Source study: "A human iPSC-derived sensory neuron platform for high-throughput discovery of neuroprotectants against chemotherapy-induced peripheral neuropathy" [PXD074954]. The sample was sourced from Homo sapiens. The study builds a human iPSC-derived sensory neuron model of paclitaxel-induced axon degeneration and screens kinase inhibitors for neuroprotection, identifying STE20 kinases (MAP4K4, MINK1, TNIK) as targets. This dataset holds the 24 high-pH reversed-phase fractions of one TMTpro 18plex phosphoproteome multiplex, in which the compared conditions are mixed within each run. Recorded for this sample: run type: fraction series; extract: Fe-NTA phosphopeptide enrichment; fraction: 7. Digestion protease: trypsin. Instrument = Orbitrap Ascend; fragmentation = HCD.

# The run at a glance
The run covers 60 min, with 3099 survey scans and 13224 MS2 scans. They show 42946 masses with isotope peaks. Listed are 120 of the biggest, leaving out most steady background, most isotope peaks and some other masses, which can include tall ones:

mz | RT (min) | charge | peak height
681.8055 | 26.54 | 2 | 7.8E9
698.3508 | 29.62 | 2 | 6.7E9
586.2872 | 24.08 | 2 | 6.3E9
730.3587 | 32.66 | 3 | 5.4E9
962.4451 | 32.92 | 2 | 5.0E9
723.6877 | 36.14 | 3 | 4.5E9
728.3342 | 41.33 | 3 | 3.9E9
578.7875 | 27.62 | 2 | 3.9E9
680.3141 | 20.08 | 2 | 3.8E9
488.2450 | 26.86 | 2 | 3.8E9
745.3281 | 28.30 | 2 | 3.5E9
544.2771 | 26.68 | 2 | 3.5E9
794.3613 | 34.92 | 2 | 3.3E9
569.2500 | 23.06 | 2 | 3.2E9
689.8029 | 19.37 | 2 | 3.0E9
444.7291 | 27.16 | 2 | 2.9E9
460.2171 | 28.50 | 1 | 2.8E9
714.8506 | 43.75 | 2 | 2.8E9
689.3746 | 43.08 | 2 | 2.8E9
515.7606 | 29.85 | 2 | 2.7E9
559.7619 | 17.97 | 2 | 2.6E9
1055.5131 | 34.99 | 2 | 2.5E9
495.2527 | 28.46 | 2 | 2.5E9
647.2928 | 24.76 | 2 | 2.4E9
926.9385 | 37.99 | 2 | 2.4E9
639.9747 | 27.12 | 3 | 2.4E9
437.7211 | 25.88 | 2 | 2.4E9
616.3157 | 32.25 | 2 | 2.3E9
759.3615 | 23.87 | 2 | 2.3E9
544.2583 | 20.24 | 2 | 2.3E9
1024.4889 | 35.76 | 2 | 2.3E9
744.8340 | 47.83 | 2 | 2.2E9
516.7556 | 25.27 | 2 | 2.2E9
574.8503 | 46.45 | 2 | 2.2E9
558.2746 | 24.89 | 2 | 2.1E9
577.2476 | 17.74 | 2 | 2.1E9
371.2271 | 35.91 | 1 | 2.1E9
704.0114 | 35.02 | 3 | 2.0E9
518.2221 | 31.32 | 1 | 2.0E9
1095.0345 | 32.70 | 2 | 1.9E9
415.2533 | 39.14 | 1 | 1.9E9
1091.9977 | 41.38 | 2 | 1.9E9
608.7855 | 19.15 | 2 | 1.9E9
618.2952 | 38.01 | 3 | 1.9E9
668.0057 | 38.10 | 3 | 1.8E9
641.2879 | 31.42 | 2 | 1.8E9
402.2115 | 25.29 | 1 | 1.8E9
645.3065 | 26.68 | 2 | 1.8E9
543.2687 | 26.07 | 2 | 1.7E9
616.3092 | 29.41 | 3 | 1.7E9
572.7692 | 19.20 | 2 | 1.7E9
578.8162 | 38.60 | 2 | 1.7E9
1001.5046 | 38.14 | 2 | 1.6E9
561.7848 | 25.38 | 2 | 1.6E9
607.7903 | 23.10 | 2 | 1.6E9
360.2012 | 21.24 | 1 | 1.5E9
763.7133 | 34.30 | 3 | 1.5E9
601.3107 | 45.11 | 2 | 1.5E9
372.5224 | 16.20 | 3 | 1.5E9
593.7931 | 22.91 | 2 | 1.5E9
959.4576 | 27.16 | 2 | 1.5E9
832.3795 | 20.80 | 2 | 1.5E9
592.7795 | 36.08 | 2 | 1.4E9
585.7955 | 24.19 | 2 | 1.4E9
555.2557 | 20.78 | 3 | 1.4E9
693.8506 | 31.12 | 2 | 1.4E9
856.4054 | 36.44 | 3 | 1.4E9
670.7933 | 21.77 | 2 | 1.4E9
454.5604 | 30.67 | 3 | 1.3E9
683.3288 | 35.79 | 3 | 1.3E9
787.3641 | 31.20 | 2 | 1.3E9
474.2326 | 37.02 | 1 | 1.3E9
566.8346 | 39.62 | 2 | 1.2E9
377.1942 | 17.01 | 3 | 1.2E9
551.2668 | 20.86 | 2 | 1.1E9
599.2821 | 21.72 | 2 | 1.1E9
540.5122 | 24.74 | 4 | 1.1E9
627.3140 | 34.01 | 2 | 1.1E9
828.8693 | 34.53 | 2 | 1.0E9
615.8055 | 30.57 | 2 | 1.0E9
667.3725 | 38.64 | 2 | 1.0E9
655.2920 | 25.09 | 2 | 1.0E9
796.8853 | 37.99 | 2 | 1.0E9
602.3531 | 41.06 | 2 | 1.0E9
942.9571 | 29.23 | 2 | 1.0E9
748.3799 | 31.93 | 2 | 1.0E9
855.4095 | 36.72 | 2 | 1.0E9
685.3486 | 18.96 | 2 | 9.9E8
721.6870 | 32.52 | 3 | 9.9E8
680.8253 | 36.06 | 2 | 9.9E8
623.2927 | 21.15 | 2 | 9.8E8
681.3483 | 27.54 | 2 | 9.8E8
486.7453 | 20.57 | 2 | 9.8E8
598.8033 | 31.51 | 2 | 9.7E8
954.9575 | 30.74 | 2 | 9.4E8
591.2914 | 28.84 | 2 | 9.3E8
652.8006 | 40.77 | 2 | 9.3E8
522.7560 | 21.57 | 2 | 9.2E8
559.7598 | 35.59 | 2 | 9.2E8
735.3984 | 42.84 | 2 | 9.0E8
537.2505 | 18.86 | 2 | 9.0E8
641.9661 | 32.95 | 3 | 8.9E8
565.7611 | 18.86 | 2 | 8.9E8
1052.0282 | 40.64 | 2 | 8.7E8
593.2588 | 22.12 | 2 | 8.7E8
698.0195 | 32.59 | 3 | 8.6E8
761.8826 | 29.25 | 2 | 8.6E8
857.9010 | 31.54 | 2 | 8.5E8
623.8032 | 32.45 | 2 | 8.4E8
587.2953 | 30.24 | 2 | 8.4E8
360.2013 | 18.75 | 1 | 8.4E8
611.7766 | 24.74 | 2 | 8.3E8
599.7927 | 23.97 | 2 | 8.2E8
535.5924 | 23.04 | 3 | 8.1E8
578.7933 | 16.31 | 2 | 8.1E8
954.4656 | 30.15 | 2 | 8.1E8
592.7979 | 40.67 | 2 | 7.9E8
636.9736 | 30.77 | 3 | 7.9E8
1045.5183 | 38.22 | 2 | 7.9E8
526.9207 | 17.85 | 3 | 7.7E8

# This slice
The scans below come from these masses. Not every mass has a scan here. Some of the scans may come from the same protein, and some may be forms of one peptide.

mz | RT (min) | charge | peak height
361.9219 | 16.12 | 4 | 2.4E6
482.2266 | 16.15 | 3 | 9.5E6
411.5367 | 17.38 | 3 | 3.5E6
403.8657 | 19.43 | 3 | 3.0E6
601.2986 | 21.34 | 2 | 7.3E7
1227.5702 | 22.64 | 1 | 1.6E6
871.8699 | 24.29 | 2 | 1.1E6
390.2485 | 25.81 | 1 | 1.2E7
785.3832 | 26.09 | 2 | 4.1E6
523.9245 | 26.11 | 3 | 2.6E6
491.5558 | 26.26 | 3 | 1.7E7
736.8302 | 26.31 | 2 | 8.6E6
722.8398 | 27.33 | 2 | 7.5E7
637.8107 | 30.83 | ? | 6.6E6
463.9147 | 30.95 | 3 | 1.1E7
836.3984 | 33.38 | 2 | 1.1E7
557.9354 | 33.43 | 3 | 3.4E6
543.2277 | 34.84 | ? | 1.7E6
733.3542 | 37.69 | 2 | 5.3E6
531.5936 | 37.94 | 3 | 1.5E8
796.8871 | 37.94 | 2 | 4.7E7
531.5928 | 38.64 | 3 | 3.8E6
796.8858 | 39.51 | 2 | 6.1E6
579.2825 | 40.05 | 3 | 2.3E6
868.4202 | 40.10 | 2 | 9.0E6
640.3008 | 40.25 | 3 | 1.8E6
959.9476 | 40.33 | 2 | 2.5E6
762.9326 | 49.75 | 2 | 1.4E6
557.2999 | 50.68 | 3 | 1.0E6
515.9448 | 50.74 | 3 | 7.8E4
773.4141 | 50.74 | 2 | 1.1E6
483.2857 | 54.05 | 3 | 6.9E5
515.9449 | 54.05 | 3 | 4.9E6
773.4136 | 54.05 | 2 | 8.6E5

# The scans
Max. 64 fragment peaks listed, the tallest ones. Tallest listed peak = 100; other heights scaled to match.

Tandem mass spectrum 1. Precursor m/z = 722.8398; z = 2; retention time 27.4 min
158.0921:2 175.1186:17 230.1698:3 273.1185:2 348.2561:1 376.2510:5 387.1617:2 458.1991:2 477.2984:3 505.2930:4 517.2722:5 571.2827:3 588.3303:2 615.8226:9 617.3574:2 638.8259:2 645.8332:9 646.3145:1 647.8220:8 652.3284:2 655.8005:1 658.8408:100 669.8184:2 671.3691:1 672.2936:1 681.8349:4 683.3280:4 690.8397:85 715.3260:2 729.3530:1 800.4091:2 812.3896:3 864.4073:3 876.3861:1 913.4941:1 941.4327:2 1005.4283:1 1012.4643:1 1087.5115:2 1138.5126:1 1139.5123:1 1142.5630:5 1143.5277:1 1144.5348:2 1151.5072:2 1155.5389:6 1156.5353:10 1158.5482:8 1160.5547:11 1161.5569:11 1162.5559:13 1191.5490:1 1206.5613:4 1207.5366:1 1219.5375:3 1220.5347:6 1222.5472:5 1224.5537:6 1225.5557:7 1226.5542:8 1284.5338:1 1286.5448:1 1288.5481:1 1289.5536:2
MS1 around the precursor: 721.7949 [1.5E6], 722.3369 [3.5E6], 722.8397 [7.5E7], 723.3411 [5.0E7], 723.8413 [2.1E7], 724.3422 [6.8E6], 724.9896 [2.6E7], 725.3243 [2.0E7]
Assigned peaks: y1-NH3 158.0921, y1 175.1186, y2-NH3 273.1185, a1 348.2561, b1 376.2510, y3-NH3 387.1617, a2 477.2984, b2 505.2930, y4 517.2722, b3-CH4SO 588.3303, y5 646.3145, b3 652.3284, precursor-CH4SO++ 690.8397, y6-CH4SO 729.3530, b5-CH4SO 864.4073, y7-CH4SO 876.3861, y8-CH4SO 1005.4283, b7-NH3 1138.5126, b7-NH3 M+1 1139.5123, b7 1155.5389, b8-CH4SO 1206.5613
Proposed sequence: (+304.21)-AEM(+15.99)M(+15.99)ELNDR [fairly high]
Protein: Glial fibrillary acidic protein (GFAP, P14136)

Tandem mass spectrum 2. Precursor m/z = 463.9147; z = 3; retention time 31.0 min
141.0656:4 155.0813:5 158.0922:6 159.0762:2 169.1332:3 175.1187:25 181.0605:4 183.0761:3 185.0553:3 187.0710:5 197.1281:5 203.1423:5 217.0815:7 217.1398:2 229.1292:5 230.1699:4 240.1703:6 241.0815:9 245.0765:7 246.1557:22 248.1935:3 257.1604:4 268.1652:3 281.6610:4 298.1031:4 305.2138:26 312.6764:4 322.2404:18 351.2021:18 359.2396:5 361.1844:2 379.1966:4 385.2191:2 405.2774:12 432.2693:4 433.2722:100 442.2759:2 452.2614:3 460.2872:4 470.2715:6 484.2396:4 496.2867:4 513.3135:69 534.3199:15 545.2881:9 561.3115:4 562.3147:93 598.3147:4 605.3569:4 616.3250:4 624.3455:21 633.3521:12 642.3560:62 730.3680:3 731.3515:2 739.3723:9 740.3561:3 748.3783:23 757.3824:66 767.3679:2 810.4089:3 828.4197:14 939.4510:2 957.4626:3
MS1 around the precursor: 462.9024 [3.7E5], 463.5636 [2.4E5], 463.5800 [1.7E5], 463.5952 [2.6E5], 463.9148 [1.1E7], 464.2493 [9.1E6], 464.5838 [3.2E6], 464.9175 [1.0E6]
Assigned peaks: internal AT(-18.01) 155.0813, y1-NH3 158.0922, internal AD-CO 159.0762, internal T(-18.01)L-CO 169.1332, y1 175.1187, internal AD 187.0710, internal T(-18.01)L 197.1281, internal DE-CO 217.0815, y2-NH3 229.1292, internal DE 245.0765, y2 246.1557, y5++ 257.1604, internal AT(-18.01)L 268.1652, whole tag 305.2138, y6-H2O++ 312.6764, y3 359.2396, y7++ 379.1966, a1 405.2774, b1 433.2722, y4 442.2759, y5-NH3 496.2867, y5 513.3135, a2 534.3199, b2-NH3 545.2881, b2 562.3147, a3 605.3569, b3-NH3 616.3250, y6-H2O 624.3455, b3 633.3521, y6 642.3560, b4-H2O 730.3680, b4-NH3 731.3515, y7-H2O 739.3723, y7-NH3 740.3561, b4 748.3783, y7 757.3824, y8-H2O 810.4089, y8 828.4197, y9-H2O 939.4510, y9 957.4626
Proposed sequence: (+304.21)-QEADEAT(-18.01)LAR [medium]
Protein: Glial fibrillary acidic protein (GFAP, P14136), if the peptide is right

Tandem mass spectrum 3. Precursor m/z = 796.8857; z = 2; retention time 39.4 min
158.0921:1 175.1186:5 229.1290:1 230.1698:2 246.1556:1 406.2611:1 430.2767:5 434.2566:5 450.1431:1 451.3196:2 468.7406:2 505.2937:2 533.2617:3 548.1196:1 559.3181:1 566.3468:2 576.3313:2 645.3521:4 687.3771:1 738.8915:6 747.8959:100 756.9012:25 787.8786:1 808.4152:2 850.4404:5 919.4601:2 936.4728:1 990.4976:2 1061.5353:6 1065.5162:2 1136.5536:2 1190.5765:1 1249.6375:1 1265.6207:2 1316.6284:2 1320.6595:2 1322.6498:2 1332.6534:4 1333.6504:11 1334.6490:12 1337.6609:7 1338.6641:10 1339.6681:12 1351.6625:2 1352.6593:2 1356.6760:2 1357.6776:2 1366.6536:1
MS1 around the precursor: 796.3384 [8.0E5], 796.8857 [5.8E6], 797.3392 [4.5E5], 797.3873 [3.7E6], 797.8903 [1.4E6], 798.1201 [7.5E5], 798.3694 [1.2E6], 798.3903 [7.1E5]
Assigned peaks: y1-NH3 158.0921, y1 175.1186, y2-NH3 229.1290, y2 246.1556, a1 406.2611, y4 430.2767, b1 434.2566, b2 505.2937, y5 559.3181, b3 576.3313, b4-H3PO4 645.3521, y6 687.3771, precursor-H3PO4++ 747.8959, precursor-H2O++ 787.8786, b5-H3PO4 808.4152, y7 850.4404, y8-H3PO4 919.4601, b6-H3PO4 936.4728, y9-H3PO4 990.4976, y10-H3PO4 1061.5353, b7-H3PO4 1065.5162, b8-H3PO4 1136.5536, b9-H3PO4 1249.6375
Proposed sequence: (+304.21)-EAAS(+79.97)YQEALAR [high]
Protein: Glial fibrillary acidic protein (GFAP, P14136)

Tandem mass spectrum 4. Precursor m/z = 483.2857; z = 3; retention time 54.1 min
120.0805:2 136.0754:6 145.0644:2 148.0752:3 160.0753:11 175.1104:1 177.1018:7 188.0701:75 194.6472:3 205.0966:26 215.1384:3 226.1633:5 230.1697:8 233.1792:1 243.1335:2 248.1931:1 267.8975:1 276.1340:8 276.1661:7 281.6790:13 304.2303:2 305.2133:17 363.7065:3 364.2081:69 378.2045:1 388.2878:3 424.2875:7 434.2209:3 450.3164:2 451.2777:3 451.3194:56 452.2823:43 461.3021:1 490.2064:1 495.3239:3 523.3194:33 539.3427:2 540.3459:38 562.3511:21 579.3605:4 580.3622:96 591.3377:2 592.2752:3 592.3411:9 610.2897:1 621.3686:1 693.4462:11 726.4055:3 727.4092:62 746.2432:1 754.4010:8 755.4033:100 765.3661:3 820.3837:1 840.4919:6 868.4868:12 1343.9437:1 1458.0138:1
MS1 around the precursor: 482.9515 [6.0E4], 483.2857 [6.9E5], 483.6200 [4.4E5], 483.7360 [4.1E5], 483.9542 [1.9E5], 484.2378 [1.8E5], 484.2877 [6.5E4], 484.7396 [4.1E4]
Assigned peaks: immonium F 120.0805, immonium Y 136.0754, internal IE-CO 215.1384, y1++ 226.1633, internal IE 243.1335, y2-H2O++ 281.6790, whole tag 305.2133, a1 424.2875, y1 451.3194, b1 452.2823, a2 495.3239, b2 523.3194, y2-H2O 562.3511, y2 580.3622, b3 592.3411, y3 693.4462, a4 727.4092, b4 755.4033, a5 840.4919, b5 868.4868
Proposed sequence: (+304.21)-FAS(-18.01)YIEK(+304.21) [fairly high]
Protein: Glial fibrillary acidic protein (GFAP, P14136)

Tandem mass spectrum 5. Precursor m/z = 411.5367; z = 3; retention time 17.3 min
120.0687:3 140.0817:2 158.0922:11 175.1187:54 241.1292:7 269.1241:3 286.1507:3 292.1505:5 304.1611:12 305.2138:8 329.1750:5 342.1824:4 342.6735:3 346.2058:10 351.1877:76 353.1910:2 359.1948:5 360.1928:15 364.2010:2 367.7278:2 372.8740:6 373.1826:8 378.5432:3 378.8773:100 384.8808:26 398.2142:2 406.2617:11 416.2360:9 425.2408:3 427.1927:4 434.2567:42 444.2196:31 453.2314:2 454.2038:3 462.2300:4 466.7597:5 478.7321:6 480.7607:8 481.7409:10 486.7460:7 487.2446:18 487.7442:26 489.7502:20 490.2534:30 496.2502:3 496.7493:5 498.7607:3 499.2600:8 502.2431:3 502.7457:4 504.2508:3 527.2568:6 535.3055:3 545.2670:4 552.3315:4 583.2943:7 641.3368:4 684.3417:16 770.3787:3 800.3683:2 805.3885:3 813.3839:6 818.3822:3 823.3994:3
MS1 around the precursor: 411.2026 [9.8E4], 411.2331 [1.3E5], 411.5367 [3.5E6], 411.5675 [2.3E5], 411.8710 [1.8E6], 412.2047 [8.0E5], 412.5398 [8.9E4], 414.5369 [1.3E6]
Assigned peaks: y1-NH3 158.0922, y1 175.1187, y2-H2O 286.1507, y2 304.1611, whole tag 305.2138, b3++ 346.2058, y6-H3PO4++ 351.1877, y3-H3PO4 373.1826, precursor-H3PO4+++ 378.8773, a1 406.2617, b5-H3PO4++ 416.2360, b1 434.2567, y4-H3PO4 444.2196, b6-H3PO4++ 480.7607, b2 535.3055
Proposed sequence: (+304.21)-ETRAS(+79.97)ER [fairly high]
Protein: Glial fibrillary acidic protein (GFAP, P14136)

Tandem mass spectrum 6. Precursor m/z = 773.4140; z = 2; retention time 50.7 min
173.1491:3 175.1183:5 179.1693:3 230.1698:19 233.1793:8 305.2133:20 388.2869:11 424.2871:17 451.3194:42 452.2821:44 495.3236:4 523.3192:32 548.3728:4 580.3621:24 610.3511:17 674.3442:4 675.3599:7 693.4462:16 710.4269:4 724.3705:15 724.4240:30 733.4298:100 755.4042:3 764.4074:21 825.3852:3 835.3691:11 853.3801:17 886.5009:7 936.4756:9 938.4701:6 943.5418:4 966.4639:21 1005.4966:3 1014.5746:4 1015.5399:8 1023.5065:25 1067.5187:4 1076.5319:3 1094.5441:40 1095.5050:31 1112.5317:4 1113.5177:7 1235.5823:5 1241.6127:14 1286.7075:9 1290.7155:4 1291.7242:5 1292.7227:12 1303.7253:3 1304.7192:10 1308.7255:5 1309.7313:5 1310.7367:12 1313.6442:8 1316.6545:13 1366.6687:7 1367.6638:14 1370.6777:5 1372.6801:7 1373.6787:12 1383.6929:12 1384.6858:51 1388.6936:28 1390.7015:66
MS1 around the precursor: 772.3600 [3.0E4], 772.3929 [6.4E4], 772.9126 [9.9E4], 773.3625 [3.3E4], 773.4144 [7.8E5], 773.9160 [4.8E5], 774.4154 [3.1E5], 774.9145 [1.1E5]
Against scan 4, this peptide measures about 97.98 Da heavier. Recurring here: scan 4's b1, b2, y1, y2 and y3. Shifted by that mass: that scan's b4 to 853.3801, b5 to 966.4639.
Assigned peaks: whole tag 305.2133, a1 424.2871, y1 451.3194, b1 452.2821, a2 495.3236, b2 523.3192, y2 580.3621, b3 610.3511, y3 693.4462, precursor-H3PO4++ 724.4240, precursor-H2O++ 764.4074, a4 825.3852, b4-H2O 835.3691, b4 853.3801, y4 936.4756, a5 938.4701, b5 966.4639, y5-H2O 1005.4966, y5 1023.5065, a6 1067.5187, y6-H2O 1076.5319, y6 1094.5441, b6 1095.5050
Proposed sequence: (+304.21)-FASY(+79.97)IEK(+304.21) [high]
Protein: Glial fibrillary acidic protein (GFAP, P14136)

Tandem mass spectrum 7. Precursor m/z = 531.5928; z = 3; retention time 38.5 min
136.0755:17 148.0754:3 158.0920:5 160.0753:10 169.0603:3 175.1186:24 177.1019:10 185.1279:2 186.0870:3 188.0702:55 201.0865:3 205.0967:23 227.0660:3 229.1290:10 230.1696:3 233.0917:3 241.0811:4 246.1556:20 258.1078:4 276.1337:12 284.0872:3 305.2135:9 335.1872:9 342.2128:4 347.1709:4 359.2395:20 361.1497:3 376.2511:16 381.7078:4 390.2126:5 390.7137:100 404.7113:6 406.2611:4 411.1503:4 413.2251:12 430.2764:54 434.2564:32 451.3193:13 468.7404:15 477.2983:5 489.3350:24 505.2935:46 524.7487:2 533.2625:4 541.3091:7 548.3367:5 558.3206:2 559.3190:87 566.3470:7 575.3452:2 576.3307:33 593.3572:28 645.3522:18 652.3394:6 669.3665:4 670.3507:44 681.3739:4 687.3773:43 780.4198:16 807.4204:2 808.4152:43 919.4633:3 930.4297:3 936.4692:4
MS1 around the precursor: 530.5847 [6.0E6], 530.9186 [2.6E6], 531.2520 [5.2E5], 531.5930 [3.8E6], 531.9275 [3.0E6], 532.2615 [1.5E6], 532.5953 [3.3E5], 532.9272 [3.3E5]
The same neutral mass as scan 3, at another charge. Shared peaks include that scan's b1, b2, b3, y1, y2, y4, y5 and y6.
Assigned peaks: immonium Y 136.0755, y1-NH3 158.0920, y1 175.1186, internal AL 185.1279, internal EA 201.0865, y2-NH3 229.1290, y2 246.1556, internal QE 258.1078, whole tag 305.2135, y6-H2O++ 335.1872, y3-NH3 342.2128, y3 359.2395, a1 406.2611, y4 430.2764, b1 434.2564, a2 477.2983, b2 505.2935, y5-H2O 541.3091, a3 548.3367, b3-H2O 558.3206, y5 559.3190, b3 576.3307, b4-H3PO4 645.3522, y6-H2O 669.3665, y6-NH3 670.3507, y6 687.3773, b5-H3PO4 808.4152, y8-H3PO4 919.4633, b6-H3PO4 936.4692
Proposed sequence: (+304.21)-EAAS(+79.97)YQEALAR [high]
Protein: Glial fibrillary acidic protein (GFAP, P14136)

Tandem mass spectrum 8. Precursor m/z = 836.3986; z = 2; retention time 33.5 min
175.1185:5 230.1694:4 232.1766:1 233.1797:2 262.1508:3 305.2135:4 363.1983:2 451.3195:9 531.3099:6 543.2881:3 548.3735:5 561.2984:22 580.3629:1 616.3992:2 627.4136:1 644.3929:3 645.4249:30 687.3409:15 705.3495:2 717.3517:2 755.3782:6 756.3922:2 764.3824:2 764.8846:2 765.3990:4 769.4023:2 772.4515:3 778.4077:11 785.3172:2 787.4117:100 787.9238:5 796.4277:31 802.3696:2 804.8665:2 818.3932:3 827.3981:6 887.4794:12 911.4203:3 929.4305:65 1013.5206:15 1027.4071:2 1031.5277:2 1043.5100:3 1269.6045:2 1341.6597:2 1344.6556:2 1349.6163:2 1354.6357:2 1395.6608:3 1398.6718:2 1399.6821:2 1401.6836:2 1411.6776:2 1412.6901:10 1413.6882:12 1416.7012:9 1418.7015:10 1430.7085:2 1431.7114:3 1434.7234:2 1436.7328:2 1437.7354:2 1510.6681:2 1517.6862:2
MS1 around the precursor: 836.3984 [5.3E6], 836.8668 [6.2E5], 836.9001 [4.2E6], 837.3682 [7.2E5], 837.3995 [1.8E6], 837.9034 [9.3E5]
Assigned peaks: y1 175.1185, y2 262.1508, whole tag 305.2135, y3 363.1983, b2 531.3099, y5-H2O 543.2881, y5 561.2984, a3 616.3992, b3 644.3929, y7-H3PO4 687.3409, b4 772.4515, y7 785.3172, precursor-H3PO4++ 787.4117, y8-H3PO4 802.3696, precursor-H2O++ 827.3981, b5 887.4794, b7-H3PO4 1013.5206, y10-H3PO4 1043.5100
Proposed sequence: (+304.21)-PEIQDGS(+79.97)PTTSR [high]
Protein: PDZ and LIM domain protein 4 (PDLIM4, P50479)

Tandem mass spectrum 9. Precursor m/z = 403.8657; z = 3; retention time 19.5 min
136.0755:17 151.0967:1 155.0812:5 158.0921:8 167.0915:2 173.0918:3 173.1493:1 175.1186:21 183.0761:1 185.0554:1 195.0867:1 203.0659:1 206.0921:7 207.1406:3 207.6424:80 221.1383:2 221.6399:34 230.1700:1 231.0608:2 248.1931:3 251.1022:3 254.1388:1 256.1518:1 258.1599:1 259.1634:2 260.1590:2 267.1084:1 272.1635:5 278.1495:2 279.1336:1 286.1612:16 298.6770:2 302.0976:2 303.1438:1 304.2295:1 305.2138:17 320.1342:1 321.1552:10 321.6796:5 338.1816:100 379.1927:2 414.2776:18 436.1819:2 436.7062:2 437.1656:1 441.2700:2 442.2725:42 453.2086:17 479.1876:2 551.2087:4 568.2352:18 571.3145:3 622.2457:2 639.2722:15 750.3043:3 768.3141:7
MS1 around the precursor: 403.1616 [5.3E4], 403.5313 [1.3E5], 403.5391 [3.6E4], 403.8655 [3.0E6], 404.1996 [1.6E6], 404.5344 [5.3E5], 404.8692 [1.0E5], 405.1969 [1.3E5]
Assigned peaks: immonium Y 136.0755, y1-NH3 158.0921, y1 175.1186, internal N(+0.98)D-CO 203.0659, b1++ 221.6399, internal N(+0.98)D 231.0608, b2++ 286.1612, internal AN(+0.98)D 302.0976, whole tag 305.2138, y2-NH3 321.1552, b3++ 321.6796, y2 338.1816, b4++ 379.1927, a1 414.2776, y3-NH3 436.1819, b5++ 436.7062, b1 442.2725, y3 453.2086, y4-NH3 551.2087, y4 568.2352, b2 571.3145, y5-NH3 622.2457, y5 639.2722, y6-H2O 750.3043, y6 768.3141
Proposed sequence: (+304.21)-HEAN(+0.98)DYR [high]
Protein: Glial fibrillary acidic protein (GFAP, P14136)

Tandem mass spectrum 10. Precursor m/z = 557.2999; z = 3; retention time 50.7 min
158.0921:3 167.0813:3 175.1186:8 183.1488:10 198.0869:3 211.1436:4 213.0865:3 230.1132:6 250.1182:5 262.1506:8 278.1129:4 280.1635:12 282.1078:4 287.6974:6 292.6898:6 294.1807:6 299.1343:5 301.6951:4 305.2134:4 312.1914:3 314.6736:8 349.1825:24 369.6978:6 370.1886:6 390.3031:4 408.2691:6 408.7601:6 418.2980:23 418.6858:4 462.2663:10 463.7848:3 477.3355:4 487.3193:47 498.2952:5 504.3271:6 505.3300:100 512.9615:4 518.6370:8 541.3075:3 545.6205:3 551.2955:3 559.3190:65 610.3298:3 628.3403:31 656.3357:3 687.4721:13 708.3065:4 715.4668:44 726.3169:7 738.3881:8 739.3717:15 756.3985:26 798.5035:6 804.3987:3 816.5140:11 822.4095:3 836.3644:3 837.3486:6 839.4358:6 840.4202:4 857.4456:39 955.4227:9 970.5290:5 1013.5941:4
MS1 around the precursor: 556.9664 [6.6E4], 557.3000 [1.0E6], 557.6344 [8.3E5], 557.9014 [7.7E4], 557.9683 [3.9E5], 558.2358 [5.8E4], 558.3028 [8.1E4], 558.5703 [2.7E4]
Assigned peaks: y1-NH3 158.0921, y1 175.1186, internal PL-CO 183.1488, internal PL 211.1436, internal TQ 230.1132, y2 262.1506, y5++ 280.1635, internal PLT-H2O 294.1807, whole tag 305.2134, internal PLT 312.1914, y6-H3PO4++ 314.6736, y3 349.1825, a1 390.3031, b1 418.2980, y7-H2O++ 418.6858, y4 462.2663, a2 477.3355, b2-H2O 487.3193, b2 505.3300, y5-H2O 541.3075, precursor-H2O+++ 551.2955, y5 559.3190, y6-H3PO4 628.3403, a4 687.4721, y6-H2O 708.3065, b4 715.4668, y6 726.3169, y7-H3PO4 756.3985, b5-H2O 798.5035, b5 816.5140, y7-H2O 836.3644, y7-NH3 837.3486, y8-H3PO4 857.4456, y8 955.4227, y9-H3PO4 970.5290, b7-H3PO4 1013.5941
Proposed sequence: (+304.21)-LSPLTQS(+79.97)PLSSR [high]
Protein: Protein turtle homolog B (IGSF9B, Q9UPX0)

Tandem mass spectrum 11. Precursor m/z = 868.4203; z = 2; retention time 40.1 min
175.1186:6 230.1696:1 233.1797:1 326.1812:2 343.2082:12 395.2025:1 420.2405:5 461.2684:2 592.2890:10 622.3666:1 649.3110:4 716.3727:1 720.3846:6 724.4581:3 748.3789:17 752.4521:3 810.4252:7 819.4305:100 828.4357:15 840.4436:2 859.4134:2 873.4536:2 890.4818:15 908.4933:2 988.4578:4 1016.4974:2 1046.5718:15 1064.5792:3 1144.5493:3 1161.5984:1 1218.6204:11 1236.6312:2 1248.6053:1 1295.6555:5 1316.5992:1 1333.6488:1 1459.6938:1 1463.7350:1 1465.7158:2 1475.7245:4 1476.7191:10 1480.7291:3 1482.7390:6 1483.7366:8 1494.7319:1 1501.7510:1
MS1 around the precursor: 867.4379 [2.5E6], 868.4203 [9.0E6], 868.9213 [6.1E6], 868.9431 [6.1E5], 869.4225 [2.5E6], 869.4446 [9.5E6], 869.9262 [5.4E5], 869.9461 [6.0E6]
Assigned peaks: y1 175.1186, y3-NH3 326.1812, y3 343.2082, b1 420.2405, b3 592.2890, y6-H3PO4 622.3666, b4 649.3110, a5 720.3846, b5 748.3789, precursor-H3PO4++ 819.4305, precursor-H2O++ 859.4134, y10-H3PO4 890.4818, y10 988.4578, b9 1016.4974, y12-H3PO4 1046.5718, y12 1144.5493, y13-H3PO4 1161.5984, y14-H3PO4 1218.6204, b12-H3PO4 1295.6555, y14 1316.5992, b14-H3PO4 1463.7350
Proposed sequence: (+304.21)-DGDGVPGGGPLS(+79.97)PAR [high]
Protein: Rho guanine nucleotide exchange factor 1 (ARHGEF1, Q92888)

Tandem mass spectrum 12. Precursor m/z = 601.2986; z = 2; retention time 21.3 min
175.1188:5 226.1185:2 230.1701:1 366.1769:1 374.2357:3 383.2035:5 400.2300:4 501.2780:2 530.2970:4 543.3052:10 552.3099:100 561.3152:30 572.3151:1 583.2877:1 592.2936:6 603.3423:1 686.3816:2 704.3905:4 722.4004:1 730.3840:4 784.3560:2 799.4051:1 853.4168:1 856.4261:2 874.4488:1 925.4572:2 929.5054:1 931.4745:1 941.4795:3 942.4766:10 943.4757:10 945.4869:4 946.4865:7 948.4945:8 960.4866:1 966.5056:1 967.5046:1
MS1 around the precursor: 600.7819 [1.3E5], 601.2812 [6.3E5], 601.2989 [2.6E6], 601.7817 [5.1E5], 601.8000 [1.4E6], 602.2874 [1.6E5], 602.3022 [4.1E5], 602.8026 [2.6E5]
Assigned peaks: y1 175.1188, internal PQ 226.1185, y3-NH3 383.2035, y3 400.2300, y4 501.2780, precursor-H3PO4++ 552.3099, y5 572.3151, precursor-H2O++ 592.2936, b4-H3PO4 603.3423, b5-H3PO4 704.3905, y7 730.3840, b5-H2O 784.3560, b7-H3PO4 929.5054
Proposed sequence: (+304.21)-S(+79.97)GTATPQR [high]
Protein: 5'-AMP-activated protein kinase catalytic subunit alpha-1 (PRKAA1, Q13131)

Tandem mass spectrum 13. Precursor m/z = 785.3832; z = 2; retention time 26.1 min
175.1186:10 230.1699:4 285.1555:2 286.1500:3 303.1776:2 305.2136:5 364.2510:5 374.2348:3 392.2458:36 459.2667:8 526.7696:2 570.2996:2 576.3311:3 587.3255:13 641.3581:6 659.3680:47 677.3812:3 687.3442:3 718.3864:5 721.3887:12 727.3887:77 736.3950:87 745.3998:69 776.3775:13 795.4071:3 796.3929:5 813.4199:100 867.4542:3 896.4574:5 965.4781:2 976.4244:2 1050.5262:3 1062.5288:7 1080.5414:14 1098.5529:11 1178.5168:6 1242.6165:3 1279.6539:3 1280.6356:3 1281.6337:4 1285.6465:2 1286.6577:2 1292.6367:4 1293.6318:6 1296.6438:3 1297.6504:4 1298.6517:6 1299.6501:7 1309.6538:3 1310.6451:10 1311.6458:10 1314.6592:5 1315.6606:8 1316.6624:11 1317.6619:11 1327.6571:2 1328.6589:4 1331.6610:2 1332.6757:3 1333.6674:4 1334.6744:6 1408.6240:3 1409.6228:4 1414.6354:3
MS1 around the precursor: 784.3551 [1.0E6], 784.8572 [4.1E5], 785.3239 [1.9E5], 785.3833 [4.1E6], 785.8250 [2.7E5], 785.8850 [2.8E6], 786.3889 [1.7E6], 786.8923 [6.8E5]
Assigned peaks: y1 175.1186, internal QGV 285.1555, y2-NH3 286.1500, y2 303.1776, whole tag 305.2136, a1 364.2510, b1 392.2458, y4 459.2667, y5-NH3 570.2996, b3 576.3311, y5 587.3255, b4-H3PO4 659.3680, precursor-H3PO4++ 736.3950, precursor-H2O++ 776.3775, y7-H2O 795.4071, y7-NH3 796.3929, y7 813.4199, y8-H3PO4 896.4574, y8-H2O 976.4244, y10-H3PO4 1080.5414, y10 1178.5168
Proposed sequence: (+304.21)-SPST(+79.97)PEQGVQR [high]
Protein: Protein Aster-B (GRAMD1B, Q3KR37)

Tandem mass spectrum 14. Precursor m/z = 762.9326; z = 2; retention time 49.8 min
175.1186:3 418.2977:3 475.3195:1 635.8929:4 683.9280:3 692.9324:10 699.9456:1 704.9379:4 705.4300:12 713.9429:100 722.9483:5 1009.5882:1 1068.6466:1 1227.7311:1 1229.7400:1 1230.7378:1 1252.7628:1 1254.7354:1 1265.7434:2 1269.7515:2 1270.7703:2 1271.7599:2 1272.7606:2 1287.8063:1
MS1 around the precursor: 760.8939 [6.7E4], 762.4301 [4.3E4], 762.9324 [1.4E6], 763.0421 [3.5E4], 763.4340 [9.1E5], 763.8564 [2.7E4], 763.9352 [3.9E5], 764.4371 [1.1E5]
Assigned peaks: y1 175.1186, b1 418.2977, b2 475.3195, precursor-H3PO4++ 713.9429, y10-H3PO4 1009.5882, b8-H3PO4 1068.6466, b10-H3PO4 1252.7628
Proposed sequence: (+304.21)-LGPGTRLS(+79.97)LAR [low]; alternatively (+304.21)-LGPGT(+79.97)RLSLAR [very low]
Too few site-determining ions to place the modification firmly.
Protein: Glial fibrillary acidic protein (GFAP, P14136)

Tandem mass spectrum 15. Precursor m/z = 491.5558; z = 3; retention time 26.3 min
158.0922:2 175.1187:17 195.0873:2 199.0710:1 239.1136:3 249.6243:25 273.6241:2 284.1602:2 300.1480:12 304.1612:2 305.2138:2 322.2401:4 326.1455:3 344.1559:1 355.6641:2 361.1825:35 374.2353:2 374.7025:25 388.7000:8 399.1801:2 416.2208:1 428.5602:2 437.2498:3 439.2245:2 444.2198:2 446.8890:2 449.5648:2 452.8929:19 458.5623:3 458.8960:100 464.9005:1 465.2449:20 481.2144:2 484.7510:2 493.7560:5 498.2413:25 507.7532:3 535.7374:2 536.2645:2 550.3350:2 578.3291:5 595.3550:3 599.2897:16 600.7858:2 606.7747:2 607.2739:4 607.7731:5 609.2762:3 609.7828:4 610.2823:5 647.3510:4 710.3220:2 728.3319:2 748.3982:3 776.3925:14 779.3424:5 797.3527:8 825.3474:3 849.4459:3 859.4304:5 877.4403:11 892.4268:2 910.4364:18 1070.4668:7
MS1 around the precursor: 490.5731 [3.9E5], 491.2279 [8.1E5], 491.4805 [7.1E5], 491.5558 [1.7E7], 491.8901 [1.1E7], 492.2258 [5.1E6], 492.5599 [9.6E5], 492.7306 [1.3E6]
Assigned peaks: y1-NH3 158.0922, y1 175.1187, internal HG 195.0873, internal TH 239.1136, y4++ 249.6243, y5++ 300.1480, y2 304.1612, whole tag 305.2138, y3-NH3 344.1559, y6-H2O++ 355.6641, y3 361.1825, y7-H3PO4++ 399.1801, a1 437.2498, precursor-H3PO4+++ 458.8960, b1 465.2449, y4-NH3 481.2144, y4 498.2413, b6-H3PO4++ 507.7532, b7-H3PO4++ 536.2645, a2 550.3350, b2 578.3291, y5 599.2897, b8-H3PO4++ 600.7858, b3-H3PO4 647.3510, y6-H2O 710.3220, y6 728.3319, b4-H3PO4 776.3925, y7-H3PO4 797.3527, b5-H3PO4 877.4403, y8-H3PO4 910.4364
Proposed sequence: (+304.21)-C(+57.02)LS(+79.97)ETHGER [high]
Protein: E3 SUMO-protein ligase CBX4 (CBX4, O00257)

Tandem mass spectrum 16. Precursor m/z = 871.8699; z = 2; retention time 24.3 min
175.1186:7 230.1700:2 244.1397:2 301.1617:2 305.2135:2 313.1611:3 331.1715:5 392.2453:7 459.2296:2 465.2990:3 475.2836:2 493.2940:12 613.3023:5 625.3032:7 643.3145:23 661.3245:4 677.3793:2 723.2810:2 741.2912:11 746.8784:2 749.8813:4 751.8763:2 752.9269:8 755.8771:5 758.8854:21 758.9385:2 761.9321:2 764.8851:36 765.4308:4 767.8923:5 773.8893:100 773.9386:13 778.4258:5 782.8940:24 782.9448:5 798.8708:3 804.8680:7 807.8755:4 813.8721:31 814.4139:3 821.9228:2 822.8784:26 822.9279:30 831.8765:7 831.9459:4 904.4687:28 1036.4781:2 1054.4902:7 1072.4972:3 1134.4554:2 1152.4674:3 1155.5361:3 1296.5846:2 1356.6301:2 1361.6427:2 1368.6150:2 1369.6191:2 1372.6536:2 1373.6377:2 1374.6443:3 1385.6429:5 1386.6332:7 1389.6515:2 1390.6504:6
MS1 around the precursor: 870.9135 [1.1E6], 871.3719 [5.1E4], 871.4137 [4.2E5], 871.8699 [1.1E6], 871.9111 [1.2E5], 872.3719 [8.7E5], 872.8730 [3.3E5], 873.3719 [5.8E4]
Assigned peaks: y1 175.1186, y2-H3PO4 244.1397, whole tag 305.2135, y3-H3PO4 331.1715, b1 392.2453, y4-H3PO4 459.2296, a2 465.2990, b2-H2O 475.2836, b2 493.2940, y6-H3PO4 643.3145, b4 677.3793, y6-H2O 723.2810, y6 741.2912, b5 778.4258, precursor-H3PO4++ 822.8784, b7-H3PO4 904.4687, y11-H3PO4 1152.4674, b10-H2O 1296.5846
Proposed sequence: (+304.21)-STPSTGS(+79.97)PSQSS(+79.97)R [fairly high]; alternatively (+304.21)-STPSTGS(+79.97)PSQS(+79.97)SR [very low]
Too few site-determining ions to place the modification firmly.
Protein: Protein turtle homolog B (IGSF9B, Q9UPX0)

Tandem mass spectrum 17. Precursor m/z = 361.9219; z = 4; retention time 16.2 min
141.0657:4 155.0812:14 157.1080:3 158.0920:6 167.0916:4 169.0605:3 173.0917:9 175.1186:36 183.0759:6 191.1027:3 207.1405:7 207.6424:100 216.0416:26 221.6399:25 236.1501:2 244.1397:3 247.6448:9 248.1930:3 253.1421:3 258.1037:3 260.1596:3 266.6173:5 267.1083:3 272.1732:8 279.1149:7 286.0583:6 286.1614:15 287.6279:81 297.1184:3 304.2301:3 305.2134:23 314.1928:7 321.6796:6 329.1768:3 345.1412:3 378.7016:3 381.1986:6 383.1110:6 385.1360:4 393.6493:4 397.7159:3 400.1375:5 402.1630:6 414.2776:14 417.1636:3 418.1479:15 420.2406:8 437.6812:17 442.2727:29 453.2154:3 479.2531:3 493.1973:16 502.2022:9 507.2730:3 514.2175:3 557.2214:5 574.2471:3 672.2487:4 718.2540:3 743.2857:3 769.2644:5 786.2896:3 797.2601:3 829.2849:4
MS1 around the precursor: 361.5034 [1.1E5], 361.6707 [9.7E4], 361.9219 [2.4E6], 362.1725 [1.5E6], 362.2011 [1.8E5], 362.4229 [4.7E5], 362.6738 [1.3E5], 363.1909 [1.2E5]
Against scan 9, this peptide measures about 235.08 Da heavier. Shared peaks include that scan's b1, b1++, b2++, b3++ and y1.
Assigned peaks: y1-H2O 157.1080, y1-NH3 158.0920, y1 175.1186, immonium Y(ph) 216.0416, b1++ 221.6399, y3-NH3++ 279.1149, b2++ 286.1614, y3++ 287.6279, whole tag 305.2134, y2-NH3 314.1928, b3++ 321.6796, y4++ 345.1412, b4++ 378.7016, y5-NH3++ 393.6493, internal Y(+79.97)R 400.1375, y5++ 402.1630, a1 414.2776, y6++ 437.6812, b1 442.2727, y7-H2O++ 493.1973, y7++ 502.2022, y3-NH3 557.2214, y3 574.2471, y4-NH3 672.2487, y5-NH3 786.2896
Proposed sequence: (+304.21)-HEANDY(+79.97)RR [high]
Protein: Glial fibrillary acidic protein (GFAP, P14136)

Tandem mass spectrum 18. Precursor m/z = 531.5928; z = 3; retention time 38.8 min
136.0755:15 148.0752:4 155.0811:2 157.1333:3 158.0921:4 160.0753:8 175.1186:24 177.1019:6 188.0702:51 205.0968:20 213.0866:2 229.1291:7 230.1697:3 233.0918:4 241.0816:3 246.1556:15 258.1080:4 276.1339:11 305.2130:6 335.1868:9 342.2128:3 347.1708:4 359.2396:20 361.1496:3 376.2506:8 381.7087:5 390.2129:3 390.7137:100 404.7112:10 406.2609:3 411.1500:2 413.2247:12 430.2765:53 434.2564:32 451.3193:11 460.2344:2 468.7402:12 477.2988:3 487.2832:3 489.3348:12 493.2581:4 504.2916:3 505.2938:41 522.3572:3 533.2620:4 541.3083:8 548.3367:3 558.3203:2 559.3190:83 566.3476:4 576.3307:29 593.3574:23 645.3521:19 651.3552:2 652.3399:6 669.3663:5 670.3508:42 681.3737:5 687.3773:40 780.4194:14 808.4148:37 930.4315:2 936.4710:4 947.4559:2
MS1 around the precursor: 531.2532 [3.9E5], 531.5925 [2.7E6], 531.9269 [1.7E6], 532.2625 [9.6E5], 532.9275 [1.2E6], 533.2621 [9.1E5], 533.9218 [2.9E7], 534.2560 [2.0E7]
Same precursor as scan 7 and at about the same time. Shared peaks include scan 7's b2, b3, y1, y2, y3, y4, y5 and y6.
Assigned peaks: immonium Y 136.0755, y1-NH3 158.0921, y1 175.1186, y2-NH3 229.1291, y2 246.1556, internal QE 258.1080, whole tag 305.2130, y6-H2O++ 335.1868, y3-NH3 342.2128, y3 359.2396, a1 406.2609, y4 430.2765, b1 434.2564, y8-H3PO4++ 460.2344, a2 477.2988, b2-H2O 487.2832, b2 505.2938, y5-H2O 541.3083, a3 548.3367, b3-H2O 558.3203, y5 559.3190, b3 576.3307, b4-H3PO4 645.3521, y6-H2O 669.3663, y6-NH3 670.3508, y6 687.3773, b5-H3PO4 808.4148, b6-H3PO4 936.4710
Proposed sequence: (+304.21)-EAAS(+79.97)YQEALAR [high]
Protein: Glial fibrillary acidic protein (GFAP, P14136)

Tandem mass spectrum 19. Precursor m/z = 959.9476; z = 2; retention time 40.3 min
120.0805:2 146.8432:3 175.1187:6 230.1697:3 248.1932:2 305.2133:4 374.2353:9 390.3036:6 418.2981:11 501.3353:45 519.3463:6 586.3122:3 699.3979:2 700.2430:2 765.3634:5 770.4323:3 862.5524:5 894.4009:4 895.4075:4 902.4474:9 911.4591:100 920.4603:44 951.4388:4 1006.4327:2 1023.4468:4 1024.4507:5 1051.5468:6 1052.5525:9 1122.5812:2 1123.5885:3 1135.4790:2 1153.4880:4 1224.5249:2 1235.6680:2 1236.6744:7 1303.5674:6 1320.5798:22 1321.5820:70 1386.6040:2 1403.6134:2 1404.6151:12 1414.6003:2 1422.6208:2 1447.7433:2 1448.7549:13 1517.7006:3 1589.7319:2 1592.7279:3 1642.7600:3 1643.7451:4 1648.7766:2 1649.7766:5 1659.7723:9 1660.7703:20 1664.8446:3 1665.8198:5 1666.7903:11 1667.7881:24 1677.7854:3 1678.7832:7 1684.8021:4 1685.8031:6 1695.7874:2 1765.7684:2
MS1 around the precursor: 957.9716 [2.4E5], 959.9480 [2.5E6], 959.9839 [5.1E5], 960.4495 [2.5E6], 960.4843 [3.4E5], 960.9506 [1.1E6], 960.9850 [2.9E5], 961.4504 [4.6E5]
Assigned peaks: immonium F 120.0805, y1 175.1187, whole tag 305.2133, a1 390.3036, b1 418.2981, b2-H3PO4 501.3353, y6 765.3634, y7 894.4009, precursor-NH3++ 951.4388, y8 1023.4468, y11 1320.5798, y12-H3PO4 1403.6134
Proposed sequence: (+304.21)-LT(+79.97)PAEEENNSFQR [high]
Protein: Metaxin-3 (MTX3, Q5HYI7)

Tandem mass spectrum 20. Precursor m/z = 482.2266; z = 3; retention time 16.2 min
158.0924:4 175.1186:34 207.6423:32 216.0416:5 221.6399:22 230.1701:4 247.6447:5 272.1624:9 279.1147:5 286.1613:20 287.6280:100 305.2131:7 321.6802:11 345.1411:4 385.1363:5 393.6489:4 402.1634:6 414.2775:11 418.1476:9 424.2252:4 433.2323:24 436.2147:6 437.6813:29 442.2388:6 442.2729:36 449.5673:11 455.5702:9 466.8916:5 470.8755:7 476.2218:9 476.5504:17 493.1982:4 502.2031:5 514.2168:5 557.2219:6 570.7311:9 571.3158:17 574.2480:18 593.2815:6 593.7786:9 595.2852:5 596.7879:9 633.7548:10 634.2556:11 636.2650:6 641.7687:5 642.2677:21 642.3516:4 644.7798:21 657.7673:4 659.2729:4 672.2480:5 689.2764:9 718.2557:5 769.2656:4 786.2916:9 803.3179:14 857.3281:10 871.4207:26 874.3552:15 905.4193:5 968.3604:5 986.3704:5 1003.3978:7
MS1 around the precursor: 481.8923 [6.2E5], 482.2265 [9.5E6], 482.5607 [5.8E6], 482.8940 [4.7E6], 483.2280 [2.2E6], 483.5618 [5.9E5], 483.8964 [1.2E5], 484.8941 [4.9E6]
The same neutral mass as scan 17, in a different charge state and at about the same time. The peaks in common include that scan's b3++, y1, y3, y3++, y4++, y5++, y6++ and y7++.
Assigned peaks: y1-NH3 158.0924, y1 175.1186, immonium Y(ph) 216.0416, b1++ 221.6399, y3-NH3++ 279.1147, b2++ 286.1613, y3++ 287.6280, whole tag 305.2131, b3++ 321.6802, y4++ 345.1411, y5-NH3++ 393.6489, y5++ 402.1634, a1 414.2775, b5++ 436.2147, y6++ 437.6813, b1 442.2729, precursor-H3PO4+++ 449.5673, precursor-H2O+++ 476.2218, precursor-NH3+++ 476.5504, y7-H2O++ 493.1982, y7++ 502.2031, y3-NH3 557.2219, b2 571.3158, y3 574.2480, b3 642.3516, y4-NH3 672.2480, y4 689.2764, y5-NH3 786.2916, y5 803.3179, y6-NH3 857.3281, b5 871.4207, y6 874.3552, y7-NH3 986.3704, y7 1003.3978
Proposed sequence: (+304.21)-HEANDY(+79.97)RR [high]
Protein: Glial fibrillary acidic protein (GFAP, P14136)

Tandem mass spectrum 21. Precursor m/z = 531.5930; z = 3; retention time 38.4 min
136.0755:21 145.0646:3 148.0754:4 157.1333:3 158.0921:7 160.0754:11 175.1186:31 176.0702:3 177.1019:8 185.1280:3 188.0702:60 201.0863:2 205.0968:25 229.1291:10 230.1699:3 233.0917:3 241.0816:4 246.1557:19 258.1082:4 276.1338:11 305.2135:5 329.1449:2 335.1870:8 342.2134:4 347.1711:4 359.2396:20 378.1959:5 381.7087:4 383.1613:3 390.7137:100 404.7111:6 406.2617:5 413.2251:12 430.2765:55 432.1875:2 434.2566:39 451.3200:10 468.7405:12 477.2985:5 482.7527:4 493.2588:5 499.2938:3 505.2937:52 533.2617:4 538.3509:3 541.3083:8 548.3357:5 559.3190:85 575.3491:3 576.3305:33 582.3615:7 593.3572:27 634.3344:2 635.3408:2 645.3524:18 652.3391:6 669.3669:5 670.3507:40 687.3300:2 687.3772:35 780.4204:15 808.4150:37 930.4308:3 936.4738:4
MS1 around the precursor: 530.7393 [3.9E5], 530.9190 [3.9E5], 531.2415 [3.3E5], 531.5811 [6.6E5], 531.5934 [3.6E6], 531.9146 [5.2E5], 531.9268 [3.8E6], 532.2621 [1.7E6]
Same neutral mass as scan 3, at another charge. Recurring here: scan 3's b1, b2, b3, y1, y2, y4, y5 and y6.
Assigned peaks: immonium Y 136.0755, internal AL-CO 157.1333, y1-NH3 158.0921, y1 175.1186, internal AL 185.1280, internal EA 201.0863, y2-NH3 229.1291, y2 246.1557, internal QE 258.1082, whole tag 305.2135, internal QEA 329.1449, y6-H2O++ 335.1870, y3-NH3 342.2134, y3 359.2396, a1 406.2617, y4 430.2765, b1 434.2566, a2 477.2985, b2 505.2937, y5-H2O 541.3083, a3 548.3357, y5 559.3190, b3 576.3305, b4-H3PO4 645.3524, y6-H2O 669.3669, y6-NH3 670.3507, y6 687.3772, b5-H3PO4 808.4150, b6-H3PO4 936.4738
Proposed sequence: (+304.21)-EAAS(+79.97)YQEALAR [high]
Protein: Glial fibrillary acidic protein (GFAP, P14136)

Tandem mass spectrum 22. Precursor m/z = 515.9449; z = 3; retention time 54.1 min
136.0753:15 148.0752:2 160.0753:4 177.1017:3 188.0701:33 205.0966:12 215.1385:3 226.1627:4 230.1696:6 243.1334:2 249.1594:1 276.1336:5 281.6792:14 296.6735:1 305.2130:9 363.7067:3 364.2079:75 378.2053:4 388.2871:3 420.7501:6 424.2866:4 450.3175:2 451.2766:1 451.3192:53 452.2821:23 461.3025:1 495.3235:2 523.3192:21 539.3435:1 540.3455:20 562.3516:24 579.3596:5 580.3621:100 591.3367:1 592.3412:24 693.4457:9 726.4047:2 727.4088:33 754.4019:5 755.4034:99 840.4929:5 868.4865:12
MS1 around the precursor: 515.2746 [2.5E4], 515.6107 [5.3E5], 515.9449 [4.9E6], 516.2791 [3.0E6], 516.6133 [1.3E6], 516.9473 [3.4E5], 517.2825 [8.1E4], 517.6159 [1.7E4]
The same neutral mass as scan 6, in a different charge state, but 3 min later. A modification may sit on another residue here, which would move the fragments between the two sites. Shared peaks include scan 6's b1, b2, y1, y2 and y3.
Assigned peaks: immonium Y 136.0753, internal IE-CO 215.1385, y1++ 226.1627, internal IE 243.1334, y2-H2O++ 281.6792, whole tag 305.2130, a1 424.2866, y1 451.3192, b1 452.2821, a2 495.3235, b2 523.3192, y2-H2O 562.3516, y2 580.3621, b3-H3PO4 592.3412, y3 693.4457, b4-H3PO4 755.4034, b5-H3PO4 868.4865
Proposed sequence: (+304.21)-FAS(+79.97)YIEK(+304.21) [high]
Protein: Glial fibrillary acidic protein (GFAP, P14136)

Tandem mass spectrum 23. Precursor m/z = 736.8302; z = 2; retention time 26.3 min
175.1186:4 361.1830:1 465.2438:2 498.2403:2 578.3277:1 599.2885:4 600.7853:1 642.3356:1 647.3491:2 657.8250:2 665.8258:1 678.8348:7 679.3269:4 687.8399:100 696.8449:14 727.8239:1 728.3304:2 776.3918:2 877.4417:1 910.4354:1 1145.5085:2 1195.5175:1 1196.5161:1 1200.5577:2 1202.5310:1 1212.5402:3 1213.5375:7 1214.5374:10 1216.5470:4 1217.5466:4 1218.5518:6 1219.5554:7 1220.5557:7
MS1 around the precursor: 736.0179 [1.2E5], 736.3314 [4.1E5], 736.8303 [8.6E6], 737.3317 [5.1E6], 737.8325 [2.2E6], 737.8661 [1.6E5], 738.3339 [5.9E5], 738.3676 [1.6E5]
Same neutral mass as scan 15, at another charge and at about the same time. The peaks in common include that scan's b1, b2, y1, y3, y4, y5 and y6.
Assigned peaks: y1 175.1186, y3 361.1830, b1 465.2438, y4 498.2403, b2 578.3277, y5 599.2885, b8-H3PO4++ 600.7853, b3-H3PO4 647.3491, precursor-H3PO4++ 687.8399, precursor-H2O++ 727.8239, y6 728.3304, b4-H3PO4 776.3918, b5-H3PO4 877.4417, y8-H3PO4 910.4354, b8-H3PO4 1200.5577
Proposed sequence: (+304.21)-C(+57.02)LS(+79.97)ETHGER [high]
Protein: E3 SUMO-protein ligase CBX4 (CBX4, O00257)

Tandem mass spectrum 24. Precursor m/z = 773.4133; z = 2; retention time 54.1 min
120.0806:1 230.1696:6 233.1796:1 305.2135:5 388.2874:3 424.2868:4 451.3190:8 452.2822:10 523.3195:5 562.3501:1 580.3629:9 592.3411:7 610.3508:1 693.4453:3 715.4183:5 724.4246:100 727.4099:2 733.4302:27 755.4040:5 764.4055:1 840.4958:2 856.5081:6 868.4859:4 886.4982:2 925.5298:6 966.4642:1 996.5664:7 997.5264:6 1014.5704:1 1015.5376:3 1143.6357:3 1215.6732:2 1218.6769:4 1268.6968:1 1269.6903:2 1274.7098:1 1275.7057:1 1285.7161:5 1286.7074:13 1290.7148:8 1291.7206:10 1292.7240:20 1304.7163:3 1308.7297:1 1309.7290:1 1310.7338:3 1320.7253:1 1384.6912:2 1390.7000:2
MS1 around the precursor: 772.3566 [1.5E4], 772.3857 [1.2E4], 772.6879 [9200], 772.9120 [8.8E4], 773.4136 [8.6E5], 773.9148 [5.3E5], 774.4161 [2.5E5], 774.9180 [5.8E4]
The same neutral mass as scan 22, at another charge and at about the same time. Shared peaks include that scan's b1, b2, y1, y2 and y3.
Assigned peaks: immonium F 120.0806, whole tag 305.2135, a1 424.2868, y1 451.3190, b1 452.2822, b2 523.3195, y2-H2O 562.3501, y2 580.3629, b3-H3PO4 592.3411, y3 693.4453, precursor-H3PO4++ 724.4246, b4-H3PO4 755.4040, precursor-H2O++ 764.4055, y4 856.5081, b5-H3PO4 868.4859, y5-H3PO4 925.5298, b5 966.4642, y6-H3PO4 996.5664, b6-H3PO4 997.5264
Proposed sequence: (+304.21)-FAS(+79.97)YIEK(+304.21) [high]
Protein: Glial fibrillary acidic protein (GFAP, P14136)

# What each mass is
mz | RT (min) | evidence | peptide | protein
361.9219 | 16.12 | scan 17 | (+304.21)-HEANDY(+79.97)RR | GFAP
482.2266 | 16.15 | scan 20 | (+304.21)-HEANDY(+79.97)RR | GFAP
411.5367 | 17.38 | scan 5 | (+304.21)-ETRAS(+79.97)ER | GFAP
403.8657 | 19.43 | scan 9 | (+304.21)-HEAN(+0.98)DYR | GFAP
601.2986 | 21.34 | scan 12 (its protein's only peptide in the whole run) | (+304.21)-S(+79.97)GTATPQR | PRKAA1 (rests on one peptide)
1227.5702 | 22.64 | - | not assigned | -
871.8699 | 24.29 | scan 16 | (+304.21)-STPSTGS(+79.97)PSQSS(+79.97)R (site uncertain) | IGSF9B
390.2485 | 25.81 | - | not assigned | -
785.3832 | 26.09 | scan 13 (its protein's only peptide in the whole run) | (+304.21)-SPST(+79.97)PEQGVQR | GRAMD1B (rests on one peptide)
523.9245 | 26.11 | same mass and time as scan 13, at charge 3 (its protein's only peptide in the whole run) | (+304.21)-SPST(+79.97)PEQGVQR | GRAMD1B (rests on one peptide)
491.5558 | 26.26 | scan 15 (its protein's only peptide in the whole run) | (+304.21)-C(+57.02)LS(+79.97)ETHGER | CBX4 (rests on one peptide)
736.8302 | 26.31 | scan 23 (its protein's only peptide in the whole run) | (+304.21)-C(+57.02)LS(+79.97)ETHGER | CBX4 (rests on one peptide)
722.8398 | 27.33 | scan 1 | (+304.21)-AEM(+15.99)M(+15.99)ELNDR | GFAP
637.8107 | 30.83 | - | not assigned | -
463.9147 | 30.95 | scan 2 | (+304.21)-QEADEAT(-18.01)LAR (uncertain) | GFAP, if the peptide is right
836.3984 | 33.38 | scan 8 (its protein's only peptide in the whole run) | (+304.21)-PEIQDGS(+79.97)PTTSR | PDLIM4 (rests on one peptide)
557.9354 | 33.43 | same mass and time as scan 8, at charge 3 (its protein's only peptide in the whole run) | (+304.21)-PEIQDGS(+79.97)PTTSR | PDLIM4 (rests on one peptide)
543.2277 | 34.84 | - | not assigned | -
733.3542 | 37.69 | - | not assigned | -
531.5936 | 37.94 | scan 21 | (+304.21)-EAAS(+79.97)YQEALAR | GFAP
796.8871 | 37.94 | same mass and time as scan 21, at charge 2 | (+304.21)-EAAS(+79.97)YQEALAR | GFAP
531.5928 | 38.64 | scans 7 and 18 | (+304.21)-EAAS(+79.97)YQEALAR | GFAP
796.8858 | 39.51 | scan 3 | (+304.21)-EAAS(+79.97)YQEALAR | GFAP
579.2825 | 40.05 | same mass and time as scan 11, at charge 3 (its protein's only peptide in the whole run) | (+304.21)-DGDGVPGGGPLS(+79.97)PAR | ARHGEF1 (rests on one peptide)
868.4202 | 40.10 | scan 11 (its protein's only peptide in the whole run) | (+304.21)-DGDGVPGGGPLS(+79.97)PAR | ARHGEF1 (rests on one peptide)
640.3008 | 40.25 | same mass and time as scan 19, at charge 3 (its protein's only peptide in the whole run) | (+304.21)-LT(+79.97)PAEEENNSFQR | MTX3 (rests on one peptide)
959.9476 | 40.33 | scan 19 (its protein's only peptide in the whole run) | (+304.21)-LT(+79.97)PAEEENNSFQR | MTX3 (rests on one peptide)
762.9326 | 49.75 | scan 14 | (+304.21)-LGPGTRLS(+79.97)LAR (site uncertain) | GFAP
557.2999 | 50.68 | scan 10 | (+304.21)-LSPLTQS(+79.97)PLSSR | IGSF9B
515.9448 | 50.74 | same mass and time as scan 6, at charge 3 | (+304.21)-FASY(+79.97)IEK(+304.21) | GFAP
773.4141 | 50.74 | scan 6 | (+304.21)-FASY(+79.97)IEK(+304.21) | GFAP
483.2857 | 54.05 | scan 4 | (+304.21)-FAS(-18.01)YIEK(+304.21) | GFAP
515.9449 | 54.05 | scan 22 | (+304.21)-FAS(+79.97)YIEK(+304.21) | GFAP
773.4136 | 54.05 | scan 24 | (+304.21)-FAS(+79.97)YIEK(+304.21) | GFAP

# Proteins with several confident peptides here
- Scans 1, 3, 4, 5, 6, 7, 9, 14, 17, 18, 20, 21, 22 and 24: 7 peptides of Glial fibrillary acidic protein (GFAP, P14136). These scans cover residues 31-41, 64-86, 280-287 and 320-330 of its 432 residues. Scan 2 may belong here too.
- Scans 10 and 16: 2 peptides of Protein turtle homolog B (IGSF9B, Q9UPX0). These scans cover residues 1201-1212 and 1251-1263 of its 1349 residues.